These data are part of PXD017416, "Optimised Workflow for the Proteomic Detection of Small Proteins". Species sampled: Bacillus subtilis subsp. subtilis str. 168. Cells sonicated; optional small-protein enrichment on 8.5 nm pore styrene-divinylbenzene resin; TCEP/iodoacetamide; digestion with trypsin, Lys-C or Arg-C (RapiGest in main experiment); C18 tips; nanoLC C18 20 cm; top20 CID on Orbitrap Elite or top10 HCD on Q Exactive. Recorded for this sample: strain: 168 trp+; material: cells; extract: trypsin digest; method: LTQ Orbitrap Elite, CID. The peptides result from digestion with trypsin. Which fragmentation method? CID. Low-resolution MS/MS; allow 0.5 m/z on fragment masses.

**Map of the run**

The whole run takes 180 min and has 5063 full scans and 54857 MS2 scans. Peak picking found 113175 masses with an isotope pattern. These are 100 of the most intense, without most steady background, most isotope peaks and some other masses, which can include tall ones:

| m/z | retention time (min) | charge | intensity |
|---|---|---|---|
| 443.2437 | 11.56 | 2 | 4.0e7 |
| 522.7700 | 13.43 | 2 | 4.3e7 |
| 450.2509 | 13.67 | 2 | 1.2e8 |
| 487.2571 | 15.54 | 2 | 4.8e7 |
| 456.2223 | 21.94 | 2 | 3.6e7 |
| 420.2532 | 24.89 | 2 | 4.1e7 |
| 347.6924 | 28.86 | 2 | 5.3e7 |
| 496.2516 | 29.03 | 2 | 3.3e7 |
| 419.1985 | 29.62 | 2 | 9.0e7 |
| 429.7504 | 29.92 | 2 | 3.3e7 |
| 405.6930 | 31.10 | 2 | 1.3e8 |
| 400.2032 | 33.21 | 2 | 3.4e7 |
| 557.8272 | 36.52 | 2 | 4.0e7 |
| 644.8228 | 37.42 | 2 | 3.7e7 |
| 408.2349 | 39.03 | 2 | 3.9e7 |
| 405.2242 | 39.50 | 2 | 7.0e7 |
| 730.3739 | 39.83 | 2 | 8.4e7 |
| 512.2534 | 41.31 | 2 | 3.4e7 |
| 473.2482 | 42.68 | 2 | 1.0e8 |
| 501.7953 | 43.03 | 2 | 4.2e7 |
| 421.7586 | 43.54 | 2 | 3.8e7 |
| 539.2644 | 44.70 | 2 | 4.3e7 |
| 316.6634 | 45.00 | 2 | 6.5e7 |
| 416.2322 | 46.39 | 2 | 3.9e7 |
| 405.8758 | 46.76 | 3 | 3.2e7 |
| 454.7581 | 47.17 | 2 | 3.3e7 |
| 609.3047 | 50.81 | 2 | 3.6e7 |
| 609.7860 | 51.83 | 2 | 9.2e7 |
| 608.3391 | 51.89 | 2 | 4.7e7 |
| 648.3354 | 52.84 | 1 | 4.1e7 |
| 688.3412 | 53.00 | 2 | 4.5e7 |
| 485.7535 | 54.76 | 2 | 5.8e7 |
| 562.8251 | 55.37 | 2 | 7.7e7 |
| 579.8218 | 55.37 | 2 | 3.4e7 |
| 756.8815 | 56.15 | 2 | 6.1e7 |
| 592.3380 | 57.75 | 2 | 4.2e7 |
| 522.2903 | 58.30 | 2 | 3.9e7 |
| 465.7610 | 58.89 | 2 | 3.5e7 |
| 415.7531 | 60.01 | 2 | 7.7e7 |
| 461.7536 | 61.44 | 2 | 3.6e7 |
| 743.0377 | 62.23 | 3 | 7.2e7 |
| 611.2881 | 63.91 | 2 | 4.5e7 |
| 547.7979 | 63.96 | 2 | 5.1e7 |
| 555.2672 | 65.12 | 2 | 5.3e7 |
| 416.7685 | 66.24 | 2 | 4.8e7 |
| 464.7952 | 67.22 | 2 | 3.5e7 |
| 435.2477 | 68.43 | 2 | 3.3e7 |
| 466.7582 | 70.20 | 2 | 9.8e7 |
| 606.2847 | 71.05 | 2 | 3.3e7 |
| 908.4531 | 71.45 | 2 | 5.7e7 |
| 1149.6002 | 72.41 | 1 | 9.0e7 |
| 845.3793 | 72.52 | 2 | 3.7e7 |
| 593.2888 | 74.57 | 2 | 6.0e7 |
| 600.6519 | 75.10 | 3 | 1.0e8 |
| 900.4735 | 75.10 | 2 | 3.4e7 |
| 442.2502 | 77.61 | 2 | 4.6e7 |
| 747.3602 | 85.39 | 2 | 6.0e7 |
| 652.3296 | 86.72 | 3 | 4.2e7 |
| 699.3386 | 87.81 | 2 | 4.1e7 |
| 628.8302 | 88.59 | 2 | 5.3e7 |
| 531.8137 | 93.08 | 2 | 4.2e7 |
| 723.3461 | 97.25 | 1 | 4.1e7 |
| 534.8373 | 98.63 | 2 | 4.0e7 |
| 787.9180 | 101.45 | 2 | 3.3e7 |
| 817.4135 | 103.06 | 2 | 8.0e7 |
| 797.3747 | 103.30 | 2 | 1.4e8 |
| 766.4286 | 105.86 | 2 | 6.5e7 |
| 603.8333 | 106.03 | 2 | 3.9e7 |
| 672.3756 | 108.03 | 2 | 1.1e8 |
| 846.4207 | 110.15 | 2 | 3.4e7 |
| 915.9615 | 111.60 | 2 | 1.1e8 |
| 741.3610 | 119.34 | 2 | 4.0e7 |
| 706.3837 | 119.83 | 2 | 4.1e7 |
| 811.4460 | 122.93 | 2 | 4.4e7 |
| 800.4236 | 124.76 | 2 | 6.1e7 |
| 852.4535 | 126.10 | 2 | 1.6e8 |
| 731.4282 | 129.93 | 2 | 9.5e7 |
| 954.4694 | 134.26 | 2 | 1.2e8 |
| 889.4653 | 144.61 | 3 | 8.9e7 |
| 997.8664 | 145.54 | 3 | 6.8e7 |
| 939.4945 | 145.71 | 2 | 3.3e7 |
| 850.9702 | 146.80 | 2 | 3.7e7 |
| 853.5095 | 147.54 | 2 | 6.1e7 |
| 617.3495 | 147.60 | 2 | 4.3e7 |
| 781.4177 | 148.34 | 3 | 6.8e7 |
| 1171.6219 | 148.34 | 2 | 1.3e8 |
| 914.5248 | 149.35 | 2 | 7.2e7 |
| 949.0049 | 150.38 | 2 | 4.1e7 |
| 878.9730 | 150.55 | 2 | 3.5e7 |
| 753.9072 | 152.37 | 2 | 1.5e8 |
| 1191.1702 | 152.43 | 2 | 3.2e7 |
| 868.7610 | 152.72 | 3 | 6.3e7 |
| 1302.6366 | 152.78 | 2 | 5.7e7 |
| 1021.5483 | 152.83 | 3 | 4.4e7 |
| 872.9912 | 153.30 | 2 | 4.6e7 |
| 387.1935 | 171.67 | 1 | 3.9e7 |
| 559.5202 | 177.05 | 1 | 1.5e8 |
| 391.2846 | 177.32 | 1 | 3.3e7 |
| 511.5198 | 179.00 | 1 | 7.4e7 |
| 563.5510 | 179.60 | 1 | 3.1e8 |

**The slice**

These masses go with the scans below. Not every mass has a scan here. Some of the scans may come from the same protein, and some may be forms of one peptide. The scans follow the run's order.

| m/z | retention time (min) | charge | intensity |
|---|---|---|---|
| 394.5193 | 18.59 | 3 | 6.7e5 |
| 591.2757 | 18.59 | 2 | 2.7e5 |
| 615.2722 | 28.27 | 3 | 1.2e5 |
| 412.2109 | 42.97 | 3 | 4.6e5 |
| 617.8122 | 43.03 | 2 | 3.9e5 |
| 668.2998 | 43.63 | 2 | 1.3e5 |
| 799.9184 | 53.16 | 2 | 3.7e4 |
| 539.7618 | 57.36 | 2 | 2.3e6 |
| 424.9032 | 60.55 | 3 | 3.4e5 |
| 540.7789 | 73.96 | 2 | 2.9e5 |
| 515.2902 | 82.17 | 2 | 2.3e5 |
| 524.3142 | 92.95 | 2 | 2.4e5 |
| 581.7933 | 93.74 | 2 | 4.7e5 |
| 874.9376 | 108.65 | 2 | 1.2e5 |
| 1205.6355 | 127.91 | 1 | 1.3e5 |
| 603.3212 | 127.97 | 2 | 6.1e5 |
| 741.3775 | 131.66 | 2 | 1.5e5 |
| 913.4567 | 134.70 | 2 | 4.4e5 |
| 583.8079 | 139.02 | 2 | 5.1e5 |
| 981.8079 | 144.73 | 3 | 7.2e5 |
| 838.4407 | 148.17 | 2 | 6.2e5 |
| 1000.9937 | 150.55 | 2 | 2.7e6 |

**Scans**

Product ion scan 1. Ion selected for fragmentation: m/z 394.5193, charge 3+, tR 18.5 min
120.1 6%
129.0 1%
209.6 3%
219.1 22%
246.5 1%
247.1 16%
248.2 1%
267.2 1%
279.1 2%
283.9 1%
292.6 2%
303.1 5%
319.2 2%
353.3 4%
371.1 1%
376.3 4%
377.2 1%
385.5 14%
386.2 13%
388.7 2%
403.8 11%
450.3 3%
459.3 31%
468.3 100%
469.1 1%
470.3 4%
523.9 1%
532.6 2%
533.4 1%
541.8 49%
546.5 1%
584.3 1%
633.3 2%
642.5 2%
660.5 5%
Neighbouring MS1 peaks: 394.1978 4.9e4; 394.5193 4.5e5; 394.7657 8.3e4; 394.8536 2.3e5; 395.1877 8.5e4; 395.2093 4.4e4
Peak assignments: 468.3 -> y8²⁺, 541.8 -> y9²⁺, 459.3 -> y8-H2O²⁺ or b4-H2O, 219.1 -> a2, 247.1 -> b2, 403.8 -> y7²⁺, 120.1 -> Imm-F, 303.1 -> y2, 353.3 -> y6²⁺, 376.3 -> b3, 209.6 -> y3²⁺, 377.2 -> b3+i
First choice: VFETGDDDKR (confident, 99%)

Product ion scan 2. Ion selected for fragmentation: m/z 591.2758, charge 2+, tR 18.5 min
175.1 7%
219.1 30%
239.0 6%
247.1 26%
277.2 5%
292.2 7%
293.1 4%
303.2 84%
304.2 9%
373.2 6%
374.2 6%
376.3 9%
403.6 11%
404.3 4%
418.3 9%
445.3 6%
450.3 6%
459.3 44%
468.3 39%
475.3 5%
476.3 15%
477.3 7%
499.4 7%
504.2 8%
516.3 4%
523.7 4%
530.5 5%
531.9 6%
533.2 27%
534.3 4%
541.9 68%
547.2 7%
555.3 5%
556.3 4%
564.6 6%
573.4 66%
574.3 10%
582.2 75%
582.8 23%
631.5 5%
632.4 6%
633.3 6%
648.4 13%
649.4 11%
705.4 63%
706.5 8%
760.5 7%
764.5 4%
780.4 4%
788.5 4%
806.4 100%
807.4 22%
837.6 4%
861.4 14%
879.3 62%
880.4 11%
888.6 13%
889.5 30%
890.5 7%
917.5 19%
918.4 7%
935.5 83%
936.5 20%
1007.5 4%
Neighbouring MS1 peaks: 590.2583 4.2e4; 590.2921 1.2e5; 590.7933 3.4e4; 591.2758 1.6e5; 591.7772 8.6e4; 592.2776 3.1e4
The same neutral mass as scan 1, in a different charge state and at about the same time. Recurring here: that scan's b2, b3, y2, y7²⁺, y8²⁺ and y9²⁺.
Peak assignments: 806.4 -> y7, 303.2 -> y2, 935.5 -> y8, 582.2 -> parent-H2O²⁺, 541.9 -> y9²⁺, 705.4 -> y6, 879.3 -> b8, 459.3 -> b4-H2O or y8-H2O²⁺, 468.3 -> y8²⁺, 219.1 -> a2, 533.2 -> y4, 247.1 -> b2, 807.4 -> y7+i, 936.5 -> y8+i, 917.5 -> y8-H2O, 861.4 -> b8-H2O, 648.4 -> y5, 649.4 -> b6, 880.4 -> b8+i, 403.6 -> y7²⁺, 376.3 -> b3, 418.3 -> y3, 706.5 -> y6+i, 477.3 -> b4, 175.1 -> y1, 788.5 -> y7-H2O, 534.3 -> b5, 764.5 -> b7, 1007.5 -> b9
First choice: VFETGDDDKR (confident, 99%)

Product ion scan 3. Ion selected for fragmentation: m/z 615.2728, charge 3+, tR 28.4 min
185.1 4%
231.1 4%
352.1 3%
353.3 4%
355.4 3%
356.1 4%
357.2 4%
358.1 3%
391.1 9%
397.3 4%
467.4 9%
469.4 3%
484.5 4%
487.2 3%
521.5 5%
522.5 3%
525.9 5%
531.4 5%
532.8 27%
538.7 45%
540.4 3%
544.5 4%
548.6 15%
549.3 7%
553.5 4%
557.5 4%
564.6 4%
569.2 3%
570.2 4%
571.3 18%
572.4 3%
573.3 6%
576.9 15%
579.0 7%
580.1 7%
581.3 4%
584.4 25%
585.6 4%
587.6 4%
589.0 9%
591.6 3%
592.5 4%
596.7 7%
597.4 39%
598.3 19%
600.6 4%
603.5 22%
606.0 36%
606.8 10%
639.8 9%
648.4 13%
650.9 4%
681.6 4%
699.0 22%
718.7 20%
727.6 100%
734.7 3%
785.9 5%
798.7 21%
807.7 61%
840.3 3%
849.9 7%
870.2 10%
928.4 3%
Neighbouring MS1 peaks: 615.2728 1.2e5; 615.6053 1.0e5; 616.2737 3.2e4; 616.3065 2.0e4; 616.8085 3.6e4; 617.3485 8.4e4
Peak assignments: 727.6 -> y13²⁺, 807.7 -> y14²⁺, 538.7 -> y14³⁺, 584.4 -> y10²⁺, 699.0 -> y12²⁺, 798.7 -> y14-H2O²⁺ or y14-NH3²⁺, 548.6 -> y9²⁺, 648.4 -> y11²⁺, 391.1 -> b3, 467.4 -> y8²⁺, 639.8 -> y11-NH3²⁺ or y11-H2O²⁺, 544.5 -> y5, 231.1 -> b2, 650.9 -> b11²⁺, 487.2 -> y4
First choice: DDC(+57.02)GTQAYHDHGIVQK (confident, 99%)

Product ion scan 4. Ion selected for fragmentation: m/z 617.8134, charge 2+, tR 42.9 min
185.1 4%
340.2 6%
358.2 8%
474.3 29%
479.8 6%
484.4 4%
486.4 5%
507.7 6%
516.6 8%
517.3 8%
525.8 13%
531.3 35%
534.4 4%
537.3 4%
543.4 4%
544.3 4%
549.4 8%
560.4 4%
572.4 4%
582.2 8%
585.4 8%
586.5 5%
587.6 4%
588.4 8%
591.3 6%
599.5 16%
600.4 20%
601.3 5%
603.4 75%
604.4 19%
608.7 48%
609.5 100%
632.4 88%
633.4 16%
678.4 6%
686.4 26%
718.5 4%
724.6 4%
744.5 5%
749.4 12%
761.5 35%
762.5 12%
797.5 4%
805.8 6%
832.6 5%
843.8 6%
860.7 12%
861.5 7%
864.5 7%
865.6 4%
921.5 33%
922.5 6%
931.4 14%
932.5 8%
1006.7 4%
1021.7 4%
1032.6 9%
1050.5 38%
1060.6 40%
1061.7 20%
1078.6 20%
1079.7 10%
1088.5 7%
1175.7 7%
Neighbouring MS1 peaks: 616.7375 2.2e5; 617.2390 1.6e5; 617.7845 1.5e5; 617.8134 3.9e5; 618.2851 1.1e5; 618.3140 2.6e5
Peak assignments: 632.4 -> b6, 603.4 -> y5, 608.7 -> parent-H2O²⁺, 1060.6 -> b10, 761.5 -> b7, 474.3 -> y4, 1078.6 -> y10, 1061.7 -> b10+i, 604.4 -> y5+i, 633.4 -> b6+i, 931.4 -> b9, 762.5 -> b7+i, 860.7 -> b8, 1079.7 -> y10+i, 1032.6 -> a10, 358.2 -> y3-NH3, 585.4 -> y5-H2O, 517.3 -> b5, 932.5 -> b9+i, 861.5 -> b8+i, 832.6 -> a8, 744.5 -> b7-NH3, 718.5 -> y6
First choice: RGVGFDEVAER (confident, 99%)

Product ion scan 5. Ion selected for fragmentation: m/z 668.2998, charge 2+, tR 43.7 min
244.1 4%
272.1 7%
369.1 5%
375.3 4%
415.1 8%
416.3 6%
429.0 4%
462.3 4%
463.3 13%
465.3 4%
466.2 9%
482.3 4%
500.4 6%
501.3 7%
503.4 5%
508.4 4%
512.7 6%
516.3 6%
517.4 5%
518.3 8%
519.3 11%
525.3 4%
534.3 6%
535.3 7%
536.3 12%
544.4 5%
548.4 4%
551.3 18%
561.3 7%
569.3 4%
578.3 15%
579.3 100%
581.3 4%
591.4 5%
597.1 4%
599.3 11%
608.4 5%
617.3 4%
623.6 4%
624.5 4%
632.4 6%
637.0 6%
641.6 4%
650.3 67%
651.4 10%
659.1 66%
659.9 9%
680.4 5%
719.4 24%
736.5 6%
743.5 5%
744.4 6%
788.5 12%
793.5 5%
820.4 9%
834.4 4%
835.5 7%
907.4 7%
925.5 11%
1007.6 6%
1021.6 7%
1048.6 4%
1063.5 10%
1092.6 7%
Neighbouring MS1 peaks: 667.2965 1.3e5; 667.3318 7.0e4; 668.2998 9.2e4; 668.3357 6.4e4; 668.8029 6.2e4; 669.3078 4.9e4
Peak assignments: 659.1 -> parent-H2O²⁺, 719.4 -> y6, 599.3 -> b6-H2O, 820.4 -> y7, 907.4 -> y8, 272.1 -> y2-H2O, 1021.6 -> y9, 1092.6 -> y10, 516.3 -> b5, 244.1 -> b2, 617.3 -> b6
First choice: (+57.02)-DAANSTPQFGDR (doubtful, 30%) / D(+57.02)AANSTPQFGDR (doubtful, 5%)

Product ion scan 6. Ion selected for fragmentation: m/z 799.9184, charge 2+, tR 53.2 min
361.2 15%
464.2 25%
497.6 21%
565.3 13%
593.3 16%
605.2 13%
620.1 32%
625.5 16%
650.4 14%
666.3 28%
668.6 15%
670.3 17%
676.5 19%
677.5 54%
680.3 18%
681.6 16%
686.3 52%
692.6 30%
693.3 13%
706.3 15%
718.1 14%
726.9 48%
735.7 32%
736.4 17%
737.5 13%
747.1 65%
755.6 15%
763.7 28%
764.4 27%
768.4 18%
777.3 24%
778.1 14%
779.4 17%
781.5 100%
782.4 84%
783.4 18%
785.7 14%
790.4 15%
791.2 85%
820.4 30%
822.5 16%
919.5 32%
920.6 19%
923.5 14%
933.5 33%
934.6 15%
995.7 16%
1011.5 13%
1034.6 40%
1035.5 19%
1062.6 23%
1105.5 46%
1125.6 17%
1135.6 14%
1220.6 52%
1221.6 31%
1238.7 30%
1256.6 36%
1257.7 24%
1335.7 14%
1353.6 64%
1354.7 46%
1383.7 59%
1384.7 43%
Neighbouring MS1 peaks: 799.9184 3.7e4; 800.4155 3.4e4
Peak assignments: 791.2 -> parent-H2O²⁺, 1353.6 -> b13, 677.5 -> b13²⁺ or y13-H2O²⁺, 1220.6 -> b12-H2O, 686.3 -> y13²⁺, 726.9 -> b14²⁺ or y14-H2O²⁺, 1354.7 -> b13+i, 1256.6 -> y12, 933.5 -> y9, 735.7 -> y14²⁺, 1221.6 -> b12-H2O+i, 1238.7 -> b12, 666.3 -> b6, 1257.7 -> y12+i, 777.3 -> y7, 1062.6 -> y10, 676.5 -> y6, 1125.6 -> b11, 822.5 -> b8, 361.2 -> y3, 706.3 -> b7-NH3, 934.6 -> y9+i, 1335.7 -> b13-H2O, 923.5 -> b9
First choice: KVDGHEGVTAMIDVK (fairly confident, 90%)

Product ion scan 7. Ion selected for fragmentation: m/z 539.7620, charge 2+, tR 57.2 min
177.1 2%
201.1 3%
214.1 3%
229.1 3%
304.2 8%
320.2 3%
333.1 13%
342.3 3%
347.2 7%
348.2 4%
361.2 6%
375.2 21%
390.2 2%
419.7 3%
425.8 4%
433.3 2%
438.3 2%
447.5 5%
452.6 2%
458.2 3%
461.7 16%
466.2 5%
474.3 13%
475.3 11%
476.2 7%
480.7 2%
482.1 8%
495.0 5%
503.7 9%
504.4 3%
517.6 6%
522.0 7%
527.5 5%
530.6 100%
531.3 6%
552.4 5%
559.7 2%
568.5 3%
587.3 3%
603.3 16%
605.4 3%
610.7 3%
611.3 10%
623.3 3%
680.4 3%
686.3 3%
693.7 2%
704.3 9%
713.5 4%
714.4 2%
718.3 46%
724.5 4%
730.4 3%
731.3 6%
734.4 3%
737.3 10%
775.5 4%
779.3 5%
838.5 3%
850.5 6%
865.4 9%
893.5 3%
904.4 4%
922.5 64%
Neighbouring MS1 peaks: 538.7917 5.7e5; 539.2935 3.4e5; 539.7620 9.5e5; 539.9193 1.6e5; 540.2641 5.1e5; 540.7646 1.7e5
Against scan 4, this peptide measures about 156.10 Da lighter. Shared peaks include that scan's y4, y5 and y6. Moved by the same mass: scan 4's b5 to 361.2 (b4 here), b7 to 605.4 (b6 here), b8 to 704.3 (b7 here), b9 to 775.5 (b8 here), y10 to 922.5 (y8 here).
Peak assignments: 530.6 -> parent-H2O²⁺, 922.5 -> y8, 718.3 -> y6, 375.2 -> y3, 603.3 -> y5, 461.7 -> y8²⁺, 474.3 -> y4, 333.1 -> a4, 865.4 -> y7, 704.3 -> b7, 304.2 -> y2, 361.2 -> b4, 775.5 -> b8, 587.3 -> b6-H2O, 686.3 -> b7-H2O, 605.4 -> b6, 214.1 -> b3, 458.2 -> b5-H2O
First choice: GVGFDEVAER (confident, 99%)

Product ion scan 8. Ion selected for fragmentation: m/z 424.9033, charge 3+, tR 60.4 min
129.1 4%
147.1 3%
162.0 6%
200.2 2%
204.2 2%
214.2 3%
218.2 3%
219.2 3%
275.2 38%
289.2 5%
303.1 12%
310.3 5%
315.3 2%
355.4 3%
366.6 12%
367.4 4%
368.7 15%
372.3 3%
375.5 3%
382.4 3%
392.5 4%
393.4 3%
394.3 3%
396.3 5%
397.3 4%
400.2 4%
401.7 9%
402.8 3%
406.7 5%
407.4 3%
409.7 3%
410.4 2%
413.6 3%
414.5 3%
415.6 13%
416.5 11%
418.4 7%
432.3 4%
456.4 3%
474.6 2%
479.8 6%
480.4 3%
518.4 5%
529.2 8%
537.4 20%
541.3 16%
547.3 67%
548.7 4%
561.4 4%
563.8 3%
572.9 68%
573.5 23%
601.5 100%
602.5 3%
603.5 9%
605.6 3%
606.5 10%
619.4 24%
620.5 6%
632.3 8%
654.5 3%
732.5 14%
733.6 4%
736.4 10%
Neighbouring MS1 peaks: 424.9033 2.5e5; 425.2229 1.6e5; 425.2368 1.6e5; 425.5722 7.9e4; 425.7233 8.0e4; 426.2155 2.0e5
Peak assignments: 601.5 -> y11²⁺, 572.9 -> y10²⁺, 619.4 -> y5, 537.4 -> y9²⁺, 541.3 -> b6, 732.5 -> y6, 366.6 -> y6²⁺, 620.5 -> y5+i, 518.4 -> y4, 733.6 -> y6+i, 218.2 -> y2, 654.5 -> b7, 147.1 -> y1, 355.4 -> y3, 315.3 -> b4
First choice: AGADLIITYHAK (confident, 99%)

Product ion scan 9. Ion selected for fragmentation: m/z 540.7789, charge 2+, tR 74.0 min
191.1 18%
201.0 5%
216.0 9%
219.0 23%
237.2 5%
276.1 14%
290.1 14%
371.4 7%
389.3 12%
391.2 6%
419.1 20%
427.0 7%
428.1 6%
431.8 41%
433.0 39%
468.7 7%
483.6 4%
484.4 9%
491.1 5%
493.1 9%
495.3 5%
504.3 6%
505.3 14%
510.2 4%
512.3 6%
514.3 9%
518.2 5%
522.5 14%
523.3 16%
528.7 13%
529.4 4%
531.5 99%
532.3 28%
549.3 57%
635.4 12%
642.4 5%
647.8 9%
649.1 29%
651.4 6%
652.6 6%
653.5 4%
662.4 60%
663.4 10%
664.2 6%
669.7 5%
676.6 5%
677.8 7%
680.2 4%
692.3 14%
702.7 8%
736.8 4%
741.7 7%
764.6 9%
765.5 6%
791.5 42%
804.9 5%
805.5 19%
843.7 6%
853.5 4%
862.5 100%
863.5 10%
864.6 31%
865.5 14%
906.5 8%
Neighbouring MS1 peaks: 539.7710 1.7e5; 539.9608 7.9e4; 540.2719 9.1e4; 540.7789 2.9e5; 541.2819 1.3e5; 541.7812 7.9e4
Peak assignments: 862.5 -> y7, 531.5 -> parent-H2O²⁺, 662.4 -> y5, 549.3 -> y4, 791.5 -> y6, 431.8 -> y7²⁺, 219.0 -> b2, 419.1 -> b4, 805.5 -> b7, 191.1 -> a2, 290.1 -> b3, 505.3 -> y8²⁺, 276.1 -> y2, 692.3 -> b6, 389.3 -> y3, 863.5 -> y7+i, 663.4 -> y5+i, 514.3 -> b5-H2O, 906.5 -> b8, 504.3 -> a5, 391.2 -> a4, 201.0 -> b2-H2O
First choice: AFAELC(+57.02)ITR (confident, 99%)

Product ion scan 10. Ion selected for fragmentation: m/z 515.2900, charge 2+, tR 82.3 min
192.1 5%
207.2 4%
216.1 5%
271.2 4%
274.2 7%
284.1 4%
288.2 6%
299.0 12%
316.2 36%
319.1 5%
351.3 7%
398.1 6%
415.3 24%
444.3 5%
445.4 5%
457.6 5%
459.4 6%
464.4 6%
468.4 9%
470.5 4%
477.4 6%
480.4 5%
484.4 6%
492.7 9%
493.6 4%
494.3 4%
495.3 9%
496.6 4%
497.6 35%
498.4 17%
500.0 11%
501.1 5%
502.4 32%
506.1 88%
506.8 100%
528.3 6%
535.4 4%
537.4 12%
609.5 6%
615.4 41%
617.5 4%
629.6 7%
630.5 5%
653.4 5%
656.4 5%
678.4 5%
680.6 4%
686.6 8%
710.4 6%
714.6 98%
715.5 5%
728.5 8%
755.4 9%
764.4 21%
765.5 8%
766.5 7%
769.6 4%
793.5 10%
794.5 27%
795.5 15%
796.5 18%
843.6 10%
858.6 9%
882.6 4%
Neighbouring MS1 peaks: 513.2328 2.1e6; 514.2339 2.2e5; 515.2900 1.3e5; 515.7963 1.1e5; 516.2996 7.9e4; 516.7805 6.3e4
Peak assignments: 714.6 -> y7, 506.1 -> parent-H2O²⁺, 615.4 -> y6, 316.2 -> b2, 502.4 -> y5, 415.3 -> b3, 843.6 -> y8, 288.2 -> a2, 528.3 -> b4, 484.4 -> y5-H2O, 656.4 -> b6, 715.5 -> y7+i, 769.6 -> b7
First choice: WEVLGAINK (confident, 99%)

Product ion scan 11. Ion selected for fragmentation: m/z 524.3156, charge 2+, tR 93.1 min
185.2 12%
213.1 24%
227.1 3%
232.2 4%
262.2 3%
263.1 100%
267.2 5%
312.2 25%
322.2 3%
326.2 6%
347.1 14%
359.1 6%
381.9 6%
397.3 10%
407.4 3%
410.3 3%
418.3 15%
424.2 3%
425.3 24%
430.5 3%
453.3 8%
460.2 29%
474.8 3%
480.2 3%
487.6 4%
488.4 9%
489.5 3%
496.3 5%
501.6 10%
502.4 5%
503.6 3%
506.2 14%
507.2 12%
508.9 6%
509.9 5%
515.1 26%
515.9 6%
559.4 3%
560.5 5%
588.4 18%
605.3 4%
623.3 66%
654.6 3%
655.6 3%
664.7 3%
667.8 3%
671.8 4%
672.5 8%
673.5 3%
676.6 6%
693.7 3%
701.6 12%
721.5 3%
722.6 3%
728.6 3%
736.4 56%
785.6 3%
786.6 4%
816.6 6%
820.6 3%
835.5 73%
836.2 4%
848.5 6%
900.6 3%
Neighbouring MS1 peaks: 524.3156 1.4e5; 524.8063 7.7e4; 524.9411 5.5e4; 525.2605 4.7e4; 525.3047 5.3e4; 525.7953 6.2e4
Peak assignments: 835.5 -> y7, 623.3 -> y5, 736.4 -> y6, 460.2 -> y4, 515.1 -> parent-H2O²⁺, 312.2 -> b3, 213.1 -> b2, 425.3 -> b4, 588.4 -> b5, 418.3 -> y7²⁺, 347.1 -> y3, 185.2 -> a2, 701.6 -> b6, 397.3 -> a4, 816.6 -> b7, 605.3 -> y5-H2O, 232.2 -> y2, 474.8 -> y8²⁺, 407.4 -> b4-H2O
First choice: VLVLYLDGR (confident, 99%)

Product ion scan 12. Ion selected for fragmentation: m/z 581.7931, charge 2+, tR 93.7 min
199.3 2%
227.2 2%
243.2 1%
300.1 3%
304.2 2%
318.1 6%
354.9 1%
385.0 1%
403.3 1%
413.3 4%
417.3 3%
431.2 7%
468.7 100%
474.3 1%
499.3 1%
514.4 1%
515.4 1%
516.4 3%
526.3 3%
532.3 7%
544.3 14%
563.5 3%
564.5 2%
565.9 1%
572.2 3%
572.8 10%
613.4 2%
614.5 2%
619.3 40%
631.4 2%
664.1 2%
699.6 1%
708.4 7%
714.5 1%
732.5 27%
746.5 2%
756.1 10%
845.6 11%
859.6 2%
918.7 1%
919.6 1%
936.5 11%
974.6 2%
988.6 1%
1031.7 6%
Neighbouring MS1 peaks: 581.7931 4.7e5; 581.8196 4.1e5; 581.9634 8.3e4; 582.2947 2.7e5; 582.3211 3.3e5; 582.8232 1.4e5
Peak assignments: 619.3 -> y5, 732.5 -> y6, 544.3 -> b5, 845.6 -> y7, 572.8 -> parent-H2O²⁺, 532.3 -> y4, 431.2 -> b4, 1031.7 -> y9, 318.1 -> b3, 413.3 -> b4-H2O, 417.3 -> y3, 526.3 -> b5-H2O, 300.1 -> b3-H2O, 974.6 -> y8, 859.6 -> b8, 304.2 -> y2
First choice: MGELLSDLER (confident, 99%)

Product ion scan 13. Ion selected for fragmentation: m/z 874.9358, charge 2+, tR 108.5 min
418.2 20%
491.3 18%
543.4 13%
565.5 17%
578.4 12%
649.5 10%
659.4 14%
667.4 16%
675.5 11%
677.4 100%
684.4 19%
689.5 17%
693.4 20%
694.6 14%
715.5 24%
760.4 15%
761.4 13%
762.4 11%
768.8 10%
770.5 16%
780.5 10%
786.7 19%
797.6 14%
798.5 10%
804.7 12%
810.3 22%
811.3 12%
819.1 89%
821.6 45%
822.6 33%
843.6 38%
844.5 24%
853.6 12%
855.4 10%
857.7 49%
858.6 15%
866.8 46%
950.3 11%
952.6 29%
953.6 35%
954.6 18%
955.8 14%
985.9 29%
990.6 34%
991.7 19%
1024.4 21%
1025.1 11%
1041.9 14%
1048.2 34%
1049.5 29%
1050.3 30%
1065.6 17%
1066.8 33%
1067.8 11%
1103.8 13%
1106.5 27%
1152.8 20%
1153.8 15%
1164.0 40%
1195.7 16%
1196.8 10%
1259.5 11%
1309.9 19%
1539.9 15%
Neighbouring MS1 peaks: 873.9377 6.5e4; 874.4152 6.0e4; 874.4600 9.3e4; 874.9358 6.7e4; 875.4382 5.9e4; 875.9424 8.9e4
Peak assignments: 821.6 -> y7, 952.6 -> y8, 418.2 -> y4, 693.4 -> y6, 684.4 -> b6, 1065.6 -> y9, 565.5 -> y5, 667.4 -> b6-NH3, 797.6 -> b7, 675.5 -> y6-H2O, 780.5 -> b7-NH3
First choice: IPTENELMQQFGVSR (fairly confident, 90%)

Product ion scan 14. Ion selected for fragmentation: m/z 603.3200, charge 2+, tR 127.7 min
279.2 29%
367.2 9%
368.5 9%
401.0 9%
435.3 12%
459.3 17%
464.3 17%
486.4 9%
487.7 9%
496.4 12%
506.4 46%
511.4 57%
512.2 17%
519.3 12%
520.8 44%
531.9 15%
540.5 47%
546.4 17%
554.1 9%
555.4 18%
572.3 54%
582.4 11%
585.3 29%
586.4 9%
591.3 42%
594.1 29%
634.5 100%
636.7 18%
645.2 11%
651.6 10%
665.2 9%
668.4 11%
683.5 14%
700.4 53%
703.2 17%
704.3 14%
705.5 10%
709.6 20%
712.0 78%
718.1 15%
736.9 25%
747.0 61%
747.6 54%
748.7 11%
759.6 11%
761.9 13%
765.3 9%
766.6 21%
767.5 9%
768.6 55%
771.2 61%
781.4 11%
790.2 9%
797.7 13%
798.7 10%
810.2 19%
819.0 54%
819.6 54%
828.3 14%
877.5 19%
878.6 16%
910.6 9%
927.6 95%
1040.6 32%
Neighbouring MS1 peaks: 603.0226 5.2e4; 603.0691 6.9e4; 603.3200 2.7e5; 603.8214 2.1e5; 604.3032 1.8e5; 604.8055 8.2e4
Peak assignments: 634.5 -> y6, 927.6 -> b9, 747.6 -> y7, 572.3 -> b5, 700.4 -> b6, 506.4 -> y5, 1040.6 -> b10, 279.2 -> y2, 459.3 -> b4, 435.3 -> y4, 748.7 -> y7+i, 910.6 -> b9-NH3
First choice: ANC(+57.02)ILQAGVLF (confident, 99%)

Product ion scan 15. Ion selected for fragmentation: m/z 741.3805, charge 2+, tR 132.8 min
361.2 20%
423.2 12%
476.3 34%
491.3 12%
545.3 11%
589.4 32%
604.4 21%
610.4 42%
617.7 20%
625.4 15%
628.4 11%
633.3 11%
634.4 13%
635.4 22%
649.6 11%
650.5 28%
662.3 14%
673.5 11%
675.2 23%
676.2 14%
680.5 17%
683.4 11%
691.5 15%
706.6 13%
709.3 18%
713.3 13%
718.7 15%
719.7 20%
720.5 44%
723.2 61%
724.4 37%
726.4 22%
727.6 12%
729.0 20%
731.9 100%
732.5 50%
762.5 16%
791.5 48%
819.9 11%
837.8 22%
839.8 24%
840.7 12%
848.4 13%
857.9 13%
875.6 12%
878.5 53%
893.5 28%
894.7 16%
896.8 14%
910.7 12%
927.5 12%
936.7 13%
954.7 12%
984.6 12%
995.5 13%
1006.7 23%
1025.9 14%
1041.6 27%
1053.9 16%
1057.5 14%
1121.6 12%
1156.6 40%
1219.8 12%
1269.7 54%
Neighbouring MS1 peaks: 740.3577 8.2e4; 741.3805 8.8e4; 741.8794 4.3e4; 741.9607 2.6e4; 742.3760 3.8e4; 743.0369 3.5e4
Peak assignments: 731.9 -> parent-H2O²⁺, 1269.7 -> y10, 878.5 -> y7, 791.5 -> y6, 720.5 -> y5, 1156.6 -> y9, 476.3 -> y3, 589.4 -> y4, 893.5 -> b8, 1041.6 -> y8, 1006.7 -> b9, 635.4 -> y10²⁺, 604.4 -> b5, 361.2 -> y2, 762.5 -> b7, 894.7 -> b8+i, 691.5 -> b6, 875.6 -> b8-H2O, 1121.6 -> b10, 673.5 -> b6-H2O
First choice: VIIDYSAMIDWR (fairly confident, 90%)

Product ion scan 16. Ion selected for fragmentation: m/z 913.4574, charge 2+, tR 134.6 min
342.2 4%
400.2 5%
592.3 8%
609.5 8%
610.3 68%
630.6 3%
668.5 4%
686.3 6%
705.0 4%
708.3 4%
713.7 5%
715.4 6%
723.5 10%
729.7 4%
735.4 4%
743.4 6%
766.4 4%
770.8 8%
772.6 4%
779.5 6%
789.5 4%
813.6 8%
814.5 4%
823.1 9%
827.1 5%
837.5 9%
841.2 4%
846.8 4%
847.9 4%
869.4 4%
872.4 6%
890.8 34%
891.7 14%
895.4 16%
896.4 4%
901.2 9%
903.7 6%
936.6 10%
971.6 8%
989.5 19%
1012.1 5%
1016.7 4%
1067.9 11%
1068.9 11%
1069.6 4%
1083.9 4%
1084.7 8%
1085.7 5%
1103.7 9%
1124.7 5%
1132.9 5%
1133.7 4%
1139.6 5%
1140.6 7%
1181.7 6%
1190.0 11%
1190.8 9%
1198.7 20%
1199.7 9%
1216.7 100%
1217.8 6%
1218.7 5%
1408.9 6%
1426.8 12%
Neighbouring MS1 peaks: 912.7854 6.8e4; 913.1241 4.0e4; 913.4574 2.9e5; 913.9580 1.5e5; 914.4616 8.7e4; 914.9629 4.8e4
Peak assignments: 1216.7 -> b11, 610.3 -> y5, 1198.7 -> b11-H2O, 989.5 -> b9, 1426.8 -> b13, 723.5 -> y6, 936.6 -> y8, 1103.7 -> b10, 837.5 -> y7, 823.1 -> b15²⁺, 813.6 -> y14²⁺, 971.6 -> b9-H2O, 592.3 -> y5-H2O, 1140.6 -> y10, 1217.8 -> b11+i, 715.4 -> a7, 743.4 -> b7, 686.3 -> b6, 1408.9 -> b13-H2O, 872.4 -> b8-H2O, 400.2 -> y3, 668.5 -> b6-H2O
First choice: EALDKEGFVNIPIMSY (confident, 99%)

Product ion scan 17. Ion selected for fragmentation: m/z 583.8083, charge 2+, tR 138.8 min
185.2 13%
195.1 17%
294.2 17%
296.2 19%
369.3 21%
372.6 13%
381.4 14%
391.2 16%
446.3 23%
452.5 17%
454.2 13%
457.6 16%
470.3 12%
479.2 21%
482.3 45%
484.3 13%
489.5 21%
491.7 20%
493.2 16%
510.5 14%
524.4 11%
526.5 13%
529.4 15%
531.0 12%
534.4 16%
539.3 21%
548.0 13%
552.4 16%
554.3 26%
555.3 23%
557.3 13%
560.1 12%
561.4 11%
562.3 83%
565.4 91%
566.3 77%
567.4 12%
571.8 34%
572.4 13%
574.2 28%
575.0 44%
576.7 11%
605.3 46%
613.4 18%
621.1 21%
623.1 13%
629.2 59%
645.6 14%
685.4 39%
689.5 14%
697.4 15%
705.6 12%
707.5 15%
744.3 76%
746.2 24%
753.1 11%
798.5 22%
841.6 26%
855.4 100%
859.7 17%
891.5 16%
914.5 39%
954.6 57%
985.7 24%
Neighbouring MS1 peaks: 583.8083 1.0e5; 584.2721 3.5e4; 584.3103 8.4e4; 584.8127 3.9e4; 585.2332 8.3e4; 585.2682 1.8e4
Peak assignments: 562.3 -> y5, 605.3 -> b5, 575.0 -> parent-H2O²⁺, 914.5 -> b8, 985.7 -> b9, 798.5 -> b7-NH3, 391.2 -> b3
First choice: NEFTLPLVAY (confident, 98%)

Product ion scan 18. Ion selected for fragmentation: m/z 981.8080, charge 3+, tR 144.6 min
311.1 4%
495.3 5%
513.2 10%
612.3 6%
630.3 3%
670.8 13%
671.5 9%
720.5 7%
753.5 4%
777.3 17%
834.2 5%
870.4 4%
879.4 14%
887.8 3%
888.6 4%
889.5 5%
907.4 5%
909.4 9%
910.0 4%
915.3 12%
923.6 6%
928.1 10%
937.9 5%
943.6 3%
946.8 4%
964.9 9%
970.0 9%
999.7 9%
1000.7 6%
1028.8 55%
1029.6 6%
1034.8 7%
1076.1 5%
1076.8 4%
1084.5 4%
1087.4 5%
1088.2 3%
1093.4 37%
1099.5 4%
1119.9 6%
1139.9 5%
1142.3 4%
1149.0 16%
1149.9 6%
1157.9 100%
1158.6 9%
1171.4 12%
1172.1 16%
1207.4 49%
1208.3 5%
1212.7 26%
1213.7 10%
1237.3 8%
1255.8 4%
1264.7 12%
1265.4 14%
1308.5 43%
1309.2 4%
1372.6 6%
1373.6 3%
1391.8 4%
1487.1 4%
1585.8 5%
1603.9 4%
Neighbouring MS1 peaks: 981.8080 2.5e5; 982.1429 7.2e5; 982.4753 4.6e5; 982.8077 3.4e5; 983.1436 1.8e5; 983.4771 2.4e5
Peak assignments: 1157.9 -> y20²⁺, 1028.8 -> y18²⁺ or y8, 1207.4 -> y21²⁺, 1308.5 -> y23²⁺, 1093.4 -> y19²⁺, 1212.7 -> y10, 777.3 -> y13²⁺, 1149.0 -> y20-H2O²⁺ or y20-NH3²⁺, 670.8 -> y11²⁺, 1264.7 -> y22²⁺, 513.2 -> b5-H2O, 1213.7 -> y10+i, 964.9 -> y16²⁺, 909.4 -> y24-H2O³⁺, 720.5 -> y12²⁺, 612.3 -> b6-H2O, 1585.8 -> b15-H2O, 1603.9 -> b15, 870.4 -> b8-H2O, 888.6 -> b8, 311.1 -> b3-H2O, 1255.8 -> y22-H2O²⁺, 1391.8 -> b13, 630.3 -> b6
First choice: EAQSDVEEGADFLIVKPSLSYMDIMR (confident, 99%)

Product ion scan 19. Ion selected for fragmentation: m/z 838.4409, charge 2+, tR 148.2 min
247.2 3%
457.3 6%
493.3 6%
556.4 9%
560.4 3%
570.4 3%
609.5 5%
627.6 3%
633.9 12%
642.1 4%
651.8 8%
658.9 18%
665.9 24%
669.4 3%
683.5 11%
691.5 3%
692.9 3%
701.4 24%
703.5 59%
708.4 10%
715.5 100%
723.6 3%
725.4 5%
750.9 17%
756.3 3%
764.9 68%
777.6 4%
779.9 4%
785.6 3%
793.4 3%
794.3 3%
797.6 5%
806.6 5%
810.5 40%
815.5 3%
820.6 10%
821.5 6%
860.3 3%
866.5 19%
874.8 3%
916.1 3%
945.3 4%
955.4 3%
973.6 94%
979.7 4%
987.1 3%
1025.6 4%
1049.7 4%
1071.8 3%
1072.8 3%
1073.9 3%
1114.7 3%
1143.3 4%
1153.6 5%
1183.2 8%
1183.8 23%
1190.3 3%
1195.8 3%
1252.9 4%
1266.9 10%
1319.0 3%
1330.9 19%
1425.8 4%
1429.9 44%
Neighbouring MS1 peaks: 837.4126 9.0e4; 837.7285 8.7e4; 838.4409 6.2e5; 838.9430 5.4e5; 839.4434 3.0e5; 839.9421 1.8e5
Peak assignments: 715.5 -> b12²⁺, 973.6 -> b8, 764.9 -> b13²⁺, 703.5 -> y6, 1429.9 -> b12, 810.5 -> b7, 665.9 -> b11²⁺, 1183.8 -> b10, 866.5 -> y7, 1330.9 -> b11, 493.3 -> y4, 1425.8 -> y12, 979.7 -> y8, 247.2 -> y2, 669.4 -> a6
First choice: LHPSDFIYPIFVVE (confident, 99%)

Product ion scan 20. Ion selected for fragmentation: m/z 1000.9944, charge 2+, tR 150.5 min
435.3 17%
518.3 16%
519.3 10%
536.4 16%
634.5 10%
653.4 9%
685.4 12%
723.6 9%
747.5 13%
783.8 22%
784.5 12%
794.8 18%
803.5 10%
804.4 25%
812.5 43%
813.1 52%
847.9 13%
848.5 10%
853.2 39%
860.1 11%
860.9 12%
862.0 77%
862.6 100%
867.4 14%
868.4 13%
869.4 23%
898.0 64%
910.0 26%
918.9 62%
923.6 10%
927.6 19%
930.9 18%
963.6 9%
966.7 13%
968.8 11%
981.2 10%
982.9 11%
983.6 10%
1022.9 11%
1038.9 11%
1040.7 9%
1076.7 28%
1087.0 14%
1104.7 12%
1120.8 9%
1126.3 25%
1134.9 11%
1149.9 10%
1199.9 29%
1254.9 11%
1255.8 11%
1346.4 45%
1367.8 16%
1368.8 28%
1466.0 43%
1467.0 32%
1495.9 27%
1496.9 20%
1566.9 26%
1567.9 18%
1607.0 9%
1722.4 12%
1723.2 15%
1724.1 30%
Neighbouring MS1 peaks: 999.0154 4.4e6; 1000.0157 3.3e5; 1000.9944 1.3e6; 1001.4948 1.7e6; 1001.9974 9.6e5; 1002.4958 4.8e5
Against scan 14, this peptide measures about 795.35 Da heavier. Recurring here: scan 14's y6 and y7. Moved by the same mass: scan 14's b4 to 1254.9 (b11 here), b5 to 1367.8 (b12 here), b6 to 1495.9 (b13 here).
Peak assignments: 1466.0 -> y13, 1467.0 -> y13+i, 1368.8 -> y12, 1495.9 -> b13, 1566.9 -> y14 or b14, 1496.9 -> b13+i, 435.3 -> b4 or y4, 536.4 -> b5, 518.3 -> b5-H2O, 1367.8 -> b12, 747.5 -> y7, 1254.9 -> b11, 1134.9 -> y10, 634.5 -> y6, 1607.0 -> b15-NH3, 963.6 -> b9-H2O
First choice: TGEFTPYANC(+57.02)ILQAGVLF (confident, 99%)

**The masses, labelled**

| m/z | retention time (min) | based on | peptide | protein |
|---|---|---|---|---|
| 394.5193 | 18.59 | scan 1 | VFETGDDDKR | yugG |
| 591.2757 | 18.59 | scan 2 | VFETGDDDKR | yugG |
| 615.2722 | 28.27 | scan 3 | DDC(+57.02)GTQAYHDHGIVQK | hemB |
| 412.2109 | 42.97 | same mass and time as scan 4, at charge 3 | RGVGFDEVAER | yugG |
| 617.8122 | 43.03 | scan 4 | RGVGFDEVAER | yugG |
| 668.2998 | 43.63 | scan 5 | (+57.02)-DAANSTPQFGDR (only a guess) | hemB, if the peptide is right |
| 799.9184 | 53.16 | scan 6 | KVDGHEGVTAMIDVK | yugG |
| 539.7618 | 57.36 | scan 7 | GVGFDEVAER | yugG |
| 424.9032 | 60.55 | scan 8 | AGADLIITYHAK | hemB |
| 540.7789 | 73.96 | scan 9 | AFAELC(+57.02)ITR | sigH |
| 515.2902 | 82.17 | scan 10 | WEVLGAINK | ytqA |
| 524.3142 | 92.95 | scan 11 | VLVLYLDGR | sigH |
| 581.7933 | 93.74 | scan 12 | MGELLSDLER | sigH |
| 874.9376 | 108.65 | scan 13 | IPTENELMQQFGVSR | araR |
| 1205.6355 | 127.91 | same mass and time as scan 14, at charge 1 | ANC(+57.02)ILQAGVLF | rbsD |
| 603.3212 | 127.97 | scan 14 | ANC(+57.02)ILQAGVLF | rbsD |
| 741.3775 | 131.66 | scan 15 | VIIDYSAMIDWR | yugG |
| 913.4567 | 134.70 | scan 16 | EALDKEGFVNIPIMSY | hemB |
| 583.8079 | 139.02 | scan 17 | NEFTLPLVAY | hemB |
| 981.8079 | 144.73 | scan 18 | EAQSDVEEGADFLIVKPSLSYMDIMR | hemB |
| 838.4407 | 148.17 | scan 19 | LHPSDFIYPIFVVE | hemB |
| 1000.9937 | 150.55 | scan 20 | TGEFTPYANC(+57.02)ILQAGVLF | rbsD |

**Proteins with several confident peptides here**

- Scans 1, 2, 4, 6, 7 and 15: 5 peptides of Uncharacterized HTH-type transcriptional regulator YugG (yugG, O05236). These scans cover residues 48-74, 79-89 and 152-161 of its 166 residues.
- Scans 3, 8, 16, 17, 18 and 19: 6 peptides of Delta-aminolevulinic acid dehydratase (hemB, P30950). These scans cover residues 26-39, 86-101, 177-192, 233-258, 262-271 and 305-316 of its 324 residues. Scan 5 may belong here too.
- Scans 9, 11 and 12: 3 peptides of RNA polymerase sigma-H factor (sigH, P17869). These scans cover residues 88-96, 161-170 and 172-180 of its 218 residues.
- Scans 14 and 20: 2 peptides of D-ribose pyranase (rbsD, P36946). These scans cover residues 114-131 of its 131 residues.